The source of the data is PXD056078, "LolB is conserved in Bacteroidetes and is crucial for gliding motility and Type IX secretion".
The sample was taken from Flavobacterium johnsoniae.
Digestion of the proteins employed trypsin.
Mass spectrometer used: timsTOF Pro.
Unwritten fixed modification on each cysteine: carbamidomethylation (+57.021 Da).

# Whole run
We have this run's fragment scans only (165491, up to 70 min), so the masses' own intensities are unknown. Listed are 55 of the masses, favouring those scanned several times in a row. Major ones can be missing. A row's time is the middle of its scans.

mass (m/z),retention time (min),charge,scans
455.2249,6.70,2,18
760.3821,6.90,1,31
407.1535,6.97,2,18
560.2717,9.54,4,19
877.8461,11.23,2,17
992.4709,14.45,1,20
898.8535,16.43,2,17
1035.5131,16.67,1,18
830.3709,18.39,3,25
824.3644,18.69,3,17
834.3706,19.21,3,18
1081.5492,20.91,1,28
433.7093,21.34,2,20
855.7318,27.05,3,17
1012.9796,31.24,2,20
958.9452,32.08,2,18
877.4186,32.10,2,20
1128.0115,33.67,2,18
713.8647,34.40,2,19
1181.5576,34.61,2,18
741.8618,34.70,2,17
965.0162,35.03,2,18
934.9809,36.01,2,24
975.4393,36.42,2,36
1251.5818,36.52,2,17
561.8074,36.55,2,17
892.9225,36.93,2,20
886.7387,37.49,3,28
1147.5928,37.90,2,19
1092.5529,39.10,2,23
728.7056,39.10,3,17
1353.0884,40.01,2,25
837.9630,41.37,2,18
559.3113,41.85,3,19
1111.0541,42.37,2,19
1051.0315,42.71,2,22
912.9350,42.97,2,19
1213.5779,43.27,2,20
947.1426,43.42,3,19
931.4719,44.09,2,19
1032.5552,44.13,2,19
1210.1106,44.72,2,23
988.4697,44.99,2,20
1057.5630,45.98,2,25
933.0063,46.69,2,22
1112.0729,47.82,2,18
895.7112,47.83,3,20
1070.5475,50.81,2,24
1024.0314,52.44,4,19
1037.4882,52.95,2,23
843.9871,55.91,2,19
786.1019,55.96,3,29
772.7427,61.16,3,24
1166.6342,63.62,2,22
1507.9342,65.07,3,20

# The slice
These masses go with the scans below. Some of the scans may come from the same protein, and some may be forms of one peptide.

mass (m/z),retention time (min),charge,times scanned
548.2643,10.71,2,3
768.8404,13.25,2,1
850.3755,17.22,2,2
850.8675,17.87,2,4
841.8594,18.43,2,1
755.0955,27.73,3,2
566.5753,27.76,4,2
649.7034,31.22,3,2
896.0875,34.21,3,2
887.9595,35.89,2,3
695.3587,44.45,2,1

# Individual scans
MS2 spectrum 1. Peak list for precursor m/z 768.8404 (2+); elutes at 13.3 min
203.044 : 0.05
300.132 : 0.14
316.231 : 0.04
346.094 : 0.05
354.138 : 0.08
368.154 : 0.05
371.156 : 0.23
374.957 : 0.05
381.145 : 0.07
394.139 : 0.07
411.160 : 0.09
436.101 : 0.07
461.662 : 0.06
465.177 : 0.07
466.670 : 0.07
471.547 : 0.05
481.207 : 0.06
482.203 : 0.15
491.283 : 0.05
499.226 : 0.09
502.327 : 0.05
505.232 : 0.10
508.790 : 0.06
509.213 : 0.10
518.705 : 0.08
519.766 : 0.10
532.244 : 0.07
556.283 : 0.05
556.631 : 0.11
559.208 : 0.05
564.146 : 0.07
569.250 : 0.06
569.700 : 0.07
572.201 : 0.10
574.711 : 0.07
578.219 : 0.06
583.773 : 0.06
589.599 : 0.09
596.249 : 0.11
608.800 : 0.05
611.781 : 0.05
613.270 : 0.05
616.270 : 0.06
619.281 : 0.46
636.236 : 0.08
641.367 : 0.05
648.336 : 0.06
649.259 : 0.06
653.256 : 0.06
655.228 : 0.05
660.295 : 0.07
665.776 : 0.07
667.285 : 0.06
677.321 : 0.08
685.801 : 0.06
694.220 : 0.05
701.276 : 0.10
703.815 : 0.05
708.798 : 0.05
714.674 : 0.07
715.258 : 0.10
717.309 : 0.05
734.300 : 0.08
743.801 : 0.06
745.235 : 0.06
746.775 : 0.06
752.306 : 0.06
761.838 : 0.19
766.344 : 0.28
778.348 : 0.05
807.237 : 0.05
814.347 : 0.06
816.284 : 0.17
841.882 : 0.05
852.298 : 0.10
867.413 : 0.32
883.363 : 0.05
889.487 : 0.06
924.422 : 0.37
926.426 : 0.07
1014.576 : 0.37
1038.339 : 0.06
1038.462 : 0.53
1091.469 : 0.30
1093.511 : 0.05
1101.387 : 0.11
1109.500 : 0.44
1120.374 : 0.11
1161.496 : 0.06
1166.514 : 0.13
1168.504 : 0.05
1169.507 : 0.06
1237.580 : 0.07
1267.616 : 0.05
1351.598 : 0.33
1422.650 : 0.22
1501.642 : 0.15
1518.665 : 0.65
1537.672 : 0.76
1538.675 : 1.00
Peptide candidates:
1) NANAGANGTFGGQDSR - near certain
From: TonB-dependent transporter Oar-like beta-barrel domain-containing protein (Fjoh_3841, A5FD66)
Peak identities: 300.132 [b3], 354.138 [b4-NH3], 411.160 [b5-NH3], 481.207 [b6-H2O], 482.203 [b6-NH3], 499.226 [b6], 505.232 [y4], 583.773 [y12^2], 596.249 [b7-NH3], 613.270 [b7], 619.281 [y6], 653.256 [b8-NH3], 667.285 [y14-H2O^2], 766.344 [y7], 924.422 [y9], 1038.462 [y10], 1091.469 [y11-H2O], 1109.500 [y11], 1166.514 [y12], 1237.580 [y13], 1351.598 [y14], 1422.650 [y15]

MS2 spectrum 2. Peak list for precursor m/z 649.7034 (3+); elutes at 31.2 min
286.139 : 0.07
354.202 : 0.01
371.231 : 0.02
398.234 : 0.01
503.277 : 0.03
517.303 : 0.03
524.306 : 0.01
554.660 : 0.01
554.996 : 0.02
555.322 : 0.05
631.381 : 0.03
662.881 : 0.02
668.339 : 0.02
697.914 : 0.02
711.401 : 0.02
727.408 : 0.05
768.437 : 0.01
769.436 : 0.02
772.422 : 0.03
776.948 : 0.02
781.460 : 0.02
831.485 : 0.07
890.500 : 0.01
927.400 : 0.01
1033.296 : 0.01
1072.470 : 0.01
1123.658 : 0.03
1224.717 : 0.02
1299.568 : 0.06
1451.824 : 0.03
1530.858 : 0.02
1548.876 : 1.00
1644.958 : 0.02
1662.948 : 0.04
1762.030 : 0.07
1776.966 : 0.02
Peptide candidates:
1) GEVLPGATVEIIHKPTGTK - very likely
From: TonB-dependent transporter Oar-like beta-barrel domain-containing protein (Fjoh_3841, A5FD66)
Peak identities: 286.139 [b3], 503.277 [y5], 554.660 [y16^3], 554.996 [y16^3 iso1], 631.381 [y6], 697.914 [y13^2], 768.437 [y7], 831.485 [y16^2], 1123.658 [y10], 1451.824 [y14], 1530.858 [y15-H2O], 1548.876 [y15], 1644.958 [y16-NH3]

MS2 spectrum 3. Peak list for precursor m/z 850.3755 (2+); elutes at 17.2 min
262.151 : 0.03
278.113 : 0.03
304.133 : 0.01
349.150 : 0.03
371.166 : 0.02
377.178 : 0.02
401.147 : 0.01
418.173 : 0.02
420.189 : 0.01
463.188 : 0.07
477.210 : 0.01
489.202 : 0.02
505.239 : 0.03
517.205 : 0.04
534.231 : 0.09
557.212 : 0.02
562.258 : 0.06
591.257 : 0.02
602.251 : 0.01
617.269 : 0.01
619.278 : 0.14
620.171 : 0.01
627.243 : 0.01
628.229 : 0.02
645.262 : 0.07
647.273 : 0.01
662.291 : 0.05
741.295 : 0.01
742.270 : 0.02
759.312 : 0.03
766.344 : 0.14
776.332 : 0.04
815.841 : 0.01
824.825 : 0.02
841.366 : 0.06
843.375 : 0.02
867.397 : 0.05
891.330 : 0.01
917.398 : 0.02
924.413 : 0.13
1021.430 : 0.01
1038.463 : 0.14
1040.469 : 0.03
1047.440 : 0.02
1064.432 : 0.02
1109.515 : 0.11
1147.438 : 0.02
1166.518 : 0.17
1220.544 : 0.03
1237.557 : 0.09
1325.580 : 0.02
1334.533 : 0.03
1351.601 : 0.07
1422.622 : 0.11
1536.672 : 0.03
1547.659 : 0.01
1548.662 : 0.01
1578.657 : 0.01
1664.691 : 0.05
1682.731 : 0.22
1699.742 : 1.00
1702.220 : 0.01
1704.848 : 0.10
Compared with scan 1, this peptide measures about 163.07 Da heavier. Shared peaks include scan 1's y6, y7, y9, y10, y12, y13, y14 and y15. Moved by the same mass: that scan's b6 to 662.291 (b7 here), b7 to 776.332 (b8 here).
Peptide candidates:
1) YNANAGANGTFGGQDSR - near certain
From: TonB-dependent transporter Oar-like beta-barrel domain-containing protein (Fjoh_3841, A5FD66)
Peak identities: 262.151 [y2], 278.113 [b2], 349.150 [b3], 371.166 [internal-NANA], 377.178 [y3], 420.189 [internal-NGTF], 463.188 [b4], 505.239 [y4], 517.205 [b5-NH3], 534.231 [b5], 562.258 [y5], 591.257 [b6], 602.251 [y6-NH3], 619.278 [y6], 645.262 [b7-NH3], 662.291 [b7], 759.312 [b8-NH3], 766.344 [y7], 776.332 [b8], 841.366 [precursor-H2O^2], 867.397 [y8], 924.413 [y9], 1021.430 [y10-NH3], 1038.463 [y10], 1064.432 [b11-NH3], 1166.518 [y12], 1220.544 [y13-NH3], 1237.557 [y13], 1351.601 [y14], 1422.622 [y15], 1536.672 [y16], 1699.742 [precursor]

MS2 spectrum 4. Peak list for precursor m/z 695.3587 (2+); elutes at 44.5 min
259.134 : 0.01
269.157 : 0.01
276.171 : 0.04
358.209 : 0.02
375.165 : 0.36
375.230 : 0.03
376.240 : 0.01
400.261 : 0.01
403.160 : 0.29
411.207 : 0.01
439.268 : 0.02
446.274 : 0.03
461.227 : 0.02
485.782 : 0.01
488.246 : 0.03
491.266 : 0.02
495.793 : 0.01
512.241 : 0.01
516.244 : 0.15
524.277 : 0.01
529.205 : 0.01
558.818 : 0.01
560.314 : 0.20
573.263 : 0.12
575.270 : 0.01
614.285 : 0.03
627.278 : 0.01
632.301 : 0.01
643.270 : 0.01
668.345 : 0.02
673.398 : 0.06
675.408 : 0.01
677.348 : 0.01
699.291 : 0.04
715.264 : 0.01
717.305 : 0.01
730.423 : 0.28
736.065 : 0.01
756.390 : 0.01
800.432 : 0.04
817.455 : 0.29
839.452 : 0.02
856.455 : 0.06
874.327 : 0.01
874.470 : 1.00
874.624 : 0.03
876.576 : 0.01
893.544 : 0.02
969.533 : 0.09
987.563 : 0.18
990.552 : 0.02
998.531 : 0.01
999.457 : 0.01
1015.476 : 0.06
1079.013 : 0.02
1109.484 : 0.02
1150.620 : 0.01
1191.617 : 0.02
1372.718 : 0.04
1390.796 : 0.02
Peptide candidates:
1) (pyro)-QSGFLGSGINAVTR - near certain
From: TonB-dependent transporter Oar-like beta-barrel domain-containing protein (Fjoh_3841, A5FD66)
Peak identities: 276.171 [y2], 358.209 [y3-NH3], 375.165 [a4], 375.230 [y3], 403.160 [b4], 446.274 [y4], 488.246 [a5], 516.244 [b5], 558.818 [y11-H2O^2], 560.314 [y5], 573.263 [b6], 643.270 [b7-NH3], 673.398 [y6], 730.423 [y7], 800.432 [y8-NH3], 817.455 [y8], 856.455 [y9-H2O], 874.470 [y9], 969.533 [y10-H2O], 987.563 [y10], 1015.476 [b11]

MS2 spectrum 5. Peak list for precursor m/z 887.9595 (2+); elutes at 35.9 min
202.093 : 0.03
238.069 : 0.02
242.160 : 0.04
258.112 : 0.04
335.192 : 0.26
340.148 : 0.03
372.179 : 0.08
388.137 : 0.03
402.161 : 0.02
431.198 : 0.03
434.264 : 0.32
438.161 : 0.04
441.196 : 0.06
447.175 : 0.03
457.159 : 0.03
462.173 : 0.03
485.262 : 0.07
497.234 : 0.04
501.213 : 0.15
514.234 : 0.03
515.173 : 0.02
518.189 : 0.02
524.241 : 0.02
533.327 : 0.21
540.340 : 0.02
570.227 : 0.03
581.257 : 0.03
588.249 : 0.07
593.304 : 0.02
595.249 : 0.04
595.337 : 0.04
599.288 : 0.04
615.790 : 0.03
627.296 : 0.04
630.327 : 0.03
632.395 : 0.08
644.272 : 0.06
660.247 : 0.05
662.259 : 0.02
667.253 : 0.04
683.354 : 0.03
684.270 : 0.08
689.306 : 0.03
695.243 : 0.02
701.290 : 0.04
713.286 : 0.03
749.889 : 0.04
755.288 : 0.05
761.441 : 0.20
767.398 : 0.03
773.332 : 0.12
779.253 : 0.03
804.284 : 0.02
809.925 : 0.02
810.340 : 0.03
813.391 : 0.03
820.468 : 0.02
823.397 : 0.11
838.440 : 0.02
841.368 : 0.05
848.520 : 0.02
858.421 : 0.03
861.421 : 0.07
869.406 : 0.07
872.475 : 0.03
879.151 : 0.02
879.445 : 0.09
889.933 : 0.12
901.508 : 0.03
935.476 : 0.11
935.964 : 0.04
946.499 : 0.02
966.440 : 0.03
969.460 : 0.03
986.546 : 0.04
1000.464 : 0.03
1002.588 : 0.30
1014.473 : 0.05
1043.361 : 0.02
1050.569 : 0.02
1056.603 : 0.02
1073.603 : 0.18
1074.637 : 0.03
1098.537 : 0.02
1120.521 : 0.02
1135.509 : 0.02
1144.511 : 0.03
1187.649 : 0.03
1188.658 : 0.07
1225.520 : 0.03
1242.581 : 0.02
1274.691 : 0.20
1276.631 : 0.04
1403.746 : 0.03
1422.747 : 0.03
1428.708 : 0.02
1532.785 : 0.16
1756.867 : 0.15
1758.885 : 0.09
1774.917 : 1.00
Peptide candidates:
1) IEEESNALQEVVVSTK - near certain
From: TonB-dependent transporter Oar-like beta-barrel domain-containing protein (Fjoh_3841, A5FD66)
Peak identities: 335.192 [y3], 372.179 [b3], 388.137 [internal-EEE], 402.161 [internal-ESNA], 434.264 [y4], 501.213 [b4], 533.327 [y5], 588.249 [b5], 632.395 [y6], 684.270 [b6-H2O], 761.441 [y7], 773.332 [b7], 872.475 [y8-NH3], 879.445 [precursor-NH3^2], 1002.588 [y9], 1014.473 [b9], 1056.603 [y10-NH3], 1073.603 [y10], 1187.649 [y11], 1242.581 [b11], 1274.691 [y12], 1403.746 [y13], 1532.785 [y14]

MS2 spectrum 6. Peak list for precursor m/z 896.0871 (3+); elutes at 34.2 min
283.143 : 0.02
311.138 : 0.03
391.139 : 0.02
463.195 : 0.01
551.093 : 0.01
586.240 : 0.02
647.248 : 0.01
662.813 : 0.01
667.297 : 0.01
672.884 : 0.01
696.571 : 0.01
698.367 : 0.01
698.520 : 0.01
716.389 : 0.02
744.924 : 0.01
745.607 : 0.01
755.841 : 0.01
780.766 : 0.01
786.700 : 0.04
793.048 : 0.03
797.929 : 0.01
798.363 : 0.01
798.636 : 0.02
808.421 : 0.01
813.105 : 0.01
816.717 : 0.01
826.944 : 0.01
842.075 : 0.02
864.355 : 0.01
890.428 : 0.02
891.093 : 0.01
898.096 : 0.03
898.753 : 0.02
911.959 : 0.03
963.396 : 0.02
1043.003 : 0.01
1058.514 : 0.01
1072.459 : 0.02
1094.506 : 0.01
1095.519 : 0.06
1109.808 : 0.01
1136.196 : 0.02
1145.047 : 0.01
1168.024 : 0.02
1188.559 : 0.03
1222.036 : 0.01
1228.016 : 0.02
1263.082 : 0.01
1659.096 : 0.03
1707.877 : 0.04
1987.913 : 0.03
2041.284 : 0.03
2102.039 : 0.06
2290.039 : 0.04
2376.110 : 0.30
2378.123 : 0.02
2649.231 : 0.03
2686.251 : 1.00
Peptide candidates:
1) YFSTSDYDGGYSAQGLRPGGPYTVK - very likely
From: TonB-dependent transporter Oar-like beta-barrel domain-containing protein (Fjoh_3841, A5FD66)
Peak identities: 283.143 [a2], 311.138 [b2], 586.240 [b5], 864.355 [b7], 911.959 [y18^2], 1094.506 [y21^2], 1145.047 [y22^2], 1188.559 [y23^2], 1707.877 [y17], 2376.110 [y23], 2686.251 [precursor]

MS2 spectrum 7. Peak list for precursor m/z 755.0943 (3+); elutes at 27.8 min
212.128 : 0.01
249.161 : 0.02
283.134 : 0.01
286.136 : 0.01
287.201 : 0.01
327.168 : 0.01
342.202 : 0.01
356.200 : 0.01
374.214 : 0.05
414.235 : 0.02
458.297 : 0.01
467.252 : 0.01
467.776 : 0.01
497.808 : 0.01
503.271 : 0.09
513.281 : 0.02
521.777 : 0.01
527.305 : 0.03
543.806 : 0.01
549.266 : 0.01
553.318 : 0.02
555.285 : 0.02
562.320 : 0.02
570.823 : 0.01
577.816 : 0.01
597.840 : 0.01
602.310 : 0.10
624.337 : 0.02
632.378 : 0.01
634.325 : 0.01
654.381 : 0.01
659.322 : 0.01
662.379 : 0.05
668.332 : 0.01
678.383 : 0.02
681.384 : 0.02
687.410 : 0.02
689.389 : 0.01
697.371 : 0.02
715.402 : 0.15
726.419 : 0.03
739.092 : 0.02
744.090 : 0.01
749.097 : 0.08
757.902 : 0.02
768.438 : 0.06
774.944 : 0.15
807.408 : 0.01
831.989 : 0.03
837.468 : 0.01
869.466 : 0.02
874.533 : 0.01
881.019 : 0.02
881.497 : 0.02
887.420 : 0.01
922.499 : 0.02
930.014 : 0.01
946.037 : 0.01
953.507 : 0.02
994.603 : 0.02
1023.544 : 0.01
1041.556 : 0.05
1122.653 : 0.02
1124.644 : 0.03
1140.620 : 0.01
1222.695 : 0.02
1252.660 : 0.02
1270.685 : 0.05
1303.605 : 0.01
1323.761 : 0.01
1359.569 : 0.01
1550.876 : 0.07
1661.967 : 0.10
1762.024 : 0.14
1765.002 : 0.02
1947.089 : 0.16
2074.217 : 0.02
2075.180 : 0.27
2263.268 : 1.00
Peptide candidates:
1) STKGEVLPGATVEIIHKPTGTK - near certain
From: TonB-dependent transporter Oar-like beta-barrel domain-containing protein (Fjoh_3841, A5FD66)
Peak identities: 327.168 [internal-PGAT], 342.202 [internal-EVL], 414.235 [internal-KGEV], 497.808 [y9^2], 553.318 [y10-H2O^2], 562.320 [y10^2], 570.823 [b12^2], 602.310 [b6], 662.379 [y12^2], 689.389 [y13-NH3^2], 715.402 [b7], 726.419 [y14^2], 749.097 [precursor-H2O^3], 768.438 [y7], 774.944 [y15^2], 869.466 [b9], 881.019 [y17^2], 922.499 [b10-H2O], 994.603 [y9], 1023.544 [b11-H2O], 1041.556 [b11], 1140.620 [b12], 1222.695 [y11], 1252.660 [b13-NH3], 1323.761 [y12], 1661.967 [y16], 1947.089 [y19], 2075.180 [y20], 2263.268 [precursor]

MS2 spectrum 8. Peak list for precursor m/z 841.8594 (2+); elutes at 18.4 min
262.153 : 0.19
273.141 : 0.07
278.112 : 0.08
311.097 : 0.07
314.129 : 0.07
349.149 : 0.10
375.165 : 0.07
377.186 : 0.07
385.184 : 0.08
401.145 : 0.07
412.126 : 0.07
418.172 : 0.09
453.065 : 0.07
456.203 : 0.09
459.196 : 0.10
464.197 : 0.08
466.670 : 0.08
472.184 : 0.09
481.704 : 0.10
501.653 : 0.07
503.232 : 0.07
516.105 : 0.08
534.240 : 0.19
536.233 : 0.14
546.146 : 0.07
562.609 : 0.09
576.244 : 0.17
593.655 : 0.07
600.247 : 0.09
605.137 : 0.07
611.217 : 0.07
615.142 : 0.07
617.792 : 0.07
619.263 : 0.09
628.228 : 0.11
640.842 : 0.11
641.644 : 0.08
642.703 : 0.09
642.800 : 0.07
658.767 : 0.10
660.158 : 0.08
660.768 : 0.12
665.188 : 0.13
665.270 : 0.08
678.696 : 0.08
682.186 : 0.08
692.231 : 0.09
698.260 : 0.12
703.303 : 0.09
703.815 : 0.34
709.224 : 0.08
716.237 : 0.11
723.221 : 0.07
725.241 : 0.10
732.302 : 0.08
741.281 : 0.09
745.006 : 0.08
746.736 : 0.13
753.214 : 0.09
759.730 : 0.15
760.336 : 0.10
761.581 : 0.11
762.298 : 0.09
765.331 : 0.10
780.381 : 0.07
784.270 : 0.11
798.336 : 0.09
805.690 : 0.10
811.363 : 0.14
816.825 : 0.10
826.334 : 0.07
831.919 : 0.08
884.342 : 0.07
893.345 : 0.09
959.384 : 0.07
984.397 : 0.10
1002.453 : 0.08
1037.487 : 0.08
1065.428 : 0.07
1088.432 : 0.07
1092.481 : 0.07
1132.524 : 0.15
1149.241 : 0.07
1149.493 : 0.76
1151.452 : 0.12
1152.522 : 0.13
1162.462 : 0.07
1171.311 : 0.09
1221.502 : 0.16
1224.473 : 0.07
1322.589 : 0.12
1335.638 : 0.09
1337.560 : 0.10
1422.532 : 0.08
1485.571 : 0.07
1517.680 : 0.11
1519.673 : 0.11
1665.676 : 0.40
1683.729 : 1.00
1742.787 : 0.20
Peptide candidates:
1) YNANAGANGTFGGQ(-nh3)DSR - long shot
2) YNANAGAN(-nh3)GTFGGQDSR - long shot
The doubt is over which residue is modified.
From: TonB-dependent transporter Oar-like beta-barrel domain-containing protein (Fjoh_3841, A5FD66), if the peptide is right
Peak identities under the best match: 262.153 [y2], 278.112 [b2], 349.149 [b3], 377.186 [y3], 534.240 [b5], 703.303 [y15^2], 732.302 [y7-NH3], 760.336 [y16^2], 1092.481 [y11], 1149.493 [y12], 1519.673 [y16]

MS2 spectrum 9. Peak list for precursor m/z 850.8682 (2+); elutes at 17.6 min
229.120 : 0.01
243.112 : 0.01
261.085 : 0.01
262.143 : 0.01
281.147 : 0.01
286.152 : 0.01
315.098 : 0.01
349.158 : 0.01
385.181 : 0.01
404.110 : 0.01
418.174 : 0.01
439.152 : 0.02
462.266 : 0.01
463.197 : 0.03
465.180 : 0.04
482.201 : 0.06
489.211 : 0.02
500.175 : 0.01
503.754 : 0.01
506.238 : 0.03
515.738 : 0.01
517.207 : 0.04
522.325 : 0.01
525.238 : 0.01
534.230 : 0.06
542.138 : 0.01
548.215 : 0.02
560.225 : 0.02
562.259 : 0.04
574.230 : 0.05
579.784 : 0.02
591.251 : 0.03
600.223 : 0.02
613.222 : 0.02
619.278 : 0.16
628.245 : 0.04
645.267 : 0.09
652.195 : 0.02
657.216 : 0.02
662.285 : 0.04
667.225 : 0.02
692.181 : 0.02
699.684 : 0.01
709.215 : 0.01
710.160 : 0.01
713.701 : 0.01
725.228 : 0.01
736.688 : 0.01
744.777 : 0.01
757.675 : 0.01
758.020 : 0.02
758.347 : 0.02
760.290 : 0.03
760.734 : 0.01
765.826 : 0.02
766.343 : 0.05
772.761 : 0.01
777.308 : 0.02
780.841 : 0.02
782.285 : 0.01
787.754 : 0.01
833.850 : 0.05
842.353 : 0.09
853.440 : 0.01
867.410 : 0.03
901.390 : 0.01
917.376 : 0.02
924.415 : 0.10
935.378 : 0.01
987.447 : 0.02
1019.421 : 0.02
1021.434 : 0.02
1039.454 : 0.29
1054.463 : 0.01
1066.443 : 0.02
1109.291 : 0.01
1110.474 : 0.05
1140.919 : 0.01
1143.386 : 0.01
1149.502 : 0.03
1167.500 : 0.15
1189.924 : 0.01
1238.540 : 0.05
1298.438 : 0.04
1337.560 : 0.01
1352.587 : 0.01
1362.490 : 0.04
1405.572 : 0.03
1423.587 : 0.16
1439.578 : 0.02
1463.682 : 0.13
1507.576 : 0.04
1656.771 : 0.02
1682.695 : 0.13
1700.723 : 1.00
Relative to scan 3, the neutral mass is about 0.99 Da heavier. Shared peaks include that scan's b5, b6, b7, y5, y6, y7, y8 and y9. Shifted by that mass: that scan's b8 to 777.308, y10 to 1039.454, y12 to 1167.500, y13 to 1238.540, y14 to 1352.587.
Peptide candidates:
1) YNANAGAN(deam)GTFGGQDSR - near certain
From: TonB-dependent transporter Oar-like beta-barrel domain-containing protein (Fjoh_3841, A5FD66)
Peak identities: 261.085 [b2-NH3], 463.197 [b4], 506.238 [a5], 517.207 [b5-NH3], 534.230 [b5], 562.259 [y5], 574.230 [b6-NH3], 591.251 [b6], 619.278 [y6], 645.267 [b7-NH3], 662.285 [b7], 760.290 [b8-NH3], 766.343 [y7], 777.308 [b8], 842.353 [precursor-NH3^2], 867.410 [y8], 917.376 [b10-H2O], 924.415 [y9], 935.378 [b10], 1021.434 [y10-H2O], 1039.454 [y10], 1110.474 [y11], 1149.502 [y12-H2O], 1167.500 [y12], 1238.540 [y13], 1352.587 [y14], 1439.578 [b15], 1700.723 [precursor]

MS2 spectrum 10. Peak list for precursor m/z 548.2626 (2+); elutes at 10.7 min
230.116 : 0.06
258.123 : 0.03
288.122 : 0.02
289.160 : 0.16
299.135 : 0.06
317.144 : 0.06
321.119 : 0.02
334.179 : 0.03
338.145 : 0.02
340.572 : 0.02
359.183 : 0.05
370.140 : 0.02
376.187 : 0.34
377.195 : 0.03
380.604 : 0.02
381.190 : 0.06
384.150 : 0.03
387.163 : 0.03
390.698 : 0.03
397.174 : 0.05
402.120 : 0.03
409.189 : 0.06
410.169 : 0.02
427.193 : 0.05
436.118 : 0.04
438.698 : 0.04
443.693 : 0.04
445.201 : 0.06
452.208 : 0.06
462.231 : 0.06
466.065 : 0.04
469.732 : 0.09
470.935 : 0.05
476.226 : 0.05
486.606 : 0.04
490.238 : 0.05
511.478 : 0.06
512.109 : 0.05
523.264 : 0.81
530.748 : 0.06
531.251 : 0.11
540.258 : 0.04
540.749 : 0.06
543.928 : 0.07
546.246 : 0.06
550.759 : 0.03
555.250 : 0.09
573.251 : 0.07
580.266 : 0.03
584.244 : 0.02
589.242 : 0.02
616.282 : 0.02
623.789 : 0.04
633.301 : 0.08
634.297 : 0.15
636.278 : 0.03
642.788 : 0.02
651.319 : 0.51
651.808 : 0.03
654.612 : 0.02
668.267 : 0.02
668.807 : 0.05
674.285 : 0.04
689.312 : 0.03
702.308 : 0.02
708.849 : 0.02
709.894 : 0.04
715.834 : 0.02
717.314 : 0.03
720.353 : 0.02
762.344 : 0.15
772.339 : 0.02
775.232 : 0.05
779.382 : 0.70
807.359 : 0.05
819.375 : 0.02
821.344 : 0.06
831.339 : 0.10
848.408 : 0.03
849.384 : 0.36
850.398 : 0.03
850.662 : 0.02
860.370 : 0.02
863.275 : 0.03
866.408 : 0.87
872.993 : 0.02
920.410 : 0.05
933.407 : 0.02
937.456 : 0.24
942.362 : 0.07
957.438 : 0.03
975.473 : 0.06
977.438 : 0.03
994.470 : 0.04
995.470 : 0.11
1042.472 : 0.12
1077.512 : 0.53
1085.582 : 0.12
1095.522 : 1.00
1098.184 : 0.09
Peptide candidates:
1) TGASQQFSNR - near certain
From: TonB-dependent transporter Oar-like beta-barrel domain-containing protein (Fjoh_3841, A5FD66)
Peak identities: 230.116 [b3], 289.160 [y2], 299.135 [b4-H2O], 317.144 [b4], 376.187 [y3], 381.190 [y6-H2O^2], 427.193 [b5-H2O], 445.201 [b5], 523.264 [y4], 555.250 [b6-H2O], 633.301 [y5-H2O], 634.297 [y5-NH3], 651.319 [y5], 702.308 [b7-H2O], 762.344 [y6-NH3], 779.382 [y6], 807.359 [b8], 848.408 [y7-H2O], 849.384 [y7-NH3], 866.408 [y7], 920.410 [y8-NH3], 937.456 [y8], 977.438 [y9-NH3], 994.470 [y9]

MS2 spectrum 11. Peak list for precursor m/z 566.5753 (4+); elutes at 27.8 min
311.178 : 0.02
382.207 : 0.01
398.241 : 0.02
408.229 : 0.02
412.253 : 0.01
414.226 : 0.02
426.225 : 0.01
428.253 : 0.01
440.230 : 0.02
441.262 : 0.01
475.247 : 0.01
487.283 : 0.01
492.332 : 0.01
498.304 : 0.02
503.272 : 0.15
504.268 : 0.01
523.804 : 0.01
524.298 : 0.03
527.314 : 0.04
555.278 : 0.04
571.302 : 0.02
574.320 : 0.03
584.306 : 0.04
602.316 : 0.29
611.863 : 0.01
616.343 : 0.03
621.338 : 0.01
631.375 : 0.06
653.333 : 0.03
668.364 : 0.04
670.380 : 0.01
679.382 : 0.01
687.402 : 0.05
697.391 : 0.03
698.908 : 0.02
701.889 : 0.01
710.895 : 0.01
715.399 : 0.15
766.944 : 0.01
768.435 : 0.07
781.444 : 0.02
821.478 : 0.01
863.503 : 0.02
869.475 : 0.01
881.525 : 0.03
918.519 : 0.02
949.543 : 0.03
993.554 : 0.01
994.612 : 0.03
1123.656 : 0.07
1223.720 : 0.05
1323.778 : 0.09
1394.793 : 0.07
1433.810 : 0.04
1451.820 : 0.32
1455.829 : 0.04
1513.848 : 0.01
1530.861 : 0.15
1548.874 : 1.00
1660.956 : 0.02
Same neutral mass as scan 7, in a different charge state and at about the same time. Recurring here: that scan's b6, b7, b9, y7, y9 and y12.
Peptide candidates:
1) STKGEVLPGATVEIIHKPTGTK - near certain
From: TonB-dependent transporter Oar-like beta-barrel domain-containing protein (Fjoh_3841, A5FD66)
Peak identities: 441.262 [y8^2], 492.332 [internal-IIHK], 555.278 [internal-PGATVE], 574.320 [a6], 584.306 [b6-H2O], 602.316 [b6], 611.863 [y11^2], 631.375 [y6], 687.402 [a7], 697.391 [b7-H2O], 715.399 [b7], 768.435 [y7], 863.503 [y8-H2O], 869.475 [b9], 881.525 [y8], 994.612 [y9], 1123.656 [y10], 1323.778 [y12], 1394.793 [y13], 1433.810 [y14-H2O], 1451.820 [y14], 1530.861 [y15-H2O], 1548.874 [y15]

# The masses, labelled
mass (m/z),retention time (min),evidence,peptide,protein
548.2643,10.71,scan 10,TGASQQFSNR,TonB-dependent transporter Oar-like beta-barrel domain-containing protein (A5FD66)
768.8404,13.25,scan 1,NANAGANGTFGGQDSR,TonB-dependent transporter Oar-like beta-barrel domain-containing protein (A5FD66)
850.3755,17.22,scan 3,YNANAGANGTFGGQDSR,TonB-dependent transporter Oar-like beta-barrel domain-containing protein (A5FD66)
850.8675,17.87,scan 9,YNANAGAN(deam)GTFGGQDSR,TonB-dependent transporter Oar-like beta-barrel domain-containing protein (A5FD66)
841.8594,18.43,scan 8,YNANAGANGTFGGQ(-nh3)DSR (only a guess),"TonB-dependent transporter Oar-like beta-barrel domain-containing protein (A5FD66), if the peptide is right"
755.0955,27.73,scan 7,STKGEVLPGATVEIIHKPTGTK,TonB-dependent transporter Oar-like beta-barrel domain-containing protein (A5FD66)
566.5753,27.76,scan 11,STKGEVLPGATVEIIHKPTGTK,TonB-dependent transporter Oar-like beta-barrel domain-containing protein (A5FD66)
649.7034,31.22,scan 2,GEVLPGATVEIIHKPTGTK,TonB-dependent transporter Oar-like beta-barrel domain-containing protein (A5FD66)
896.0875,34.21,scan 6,YFSTSDYDGGYSAQGLRPGGPYTVK,TonB-dependent transporter Oar-like beta-barrel domain-containing protein (A5FD66)
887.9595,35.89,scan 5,IEEESNALQEVVVSTK,TonB-dependent transporter Oar-like beta-barrel domain-containing protein (A5FD66)
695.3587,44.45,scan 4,(pyro)-QSGFLGSGINAVTR,TonB-dependent transporter Oar-like beta-barrel domain-containing protein (A5FD66)

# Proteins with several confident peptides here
- Scans 1, 2, 3, 4, 5, 6, 7, 9, 10 and 11: 8 peptides of TonB-dependent transporter Oar-like beta-barrel domain-containing protein (Fjoh_3841, A5FD66). These scans cover residues 31-77, 105-120, 130-139, 158-174 and 225-238 of its 1105 residues. Scan 8 may belong here too.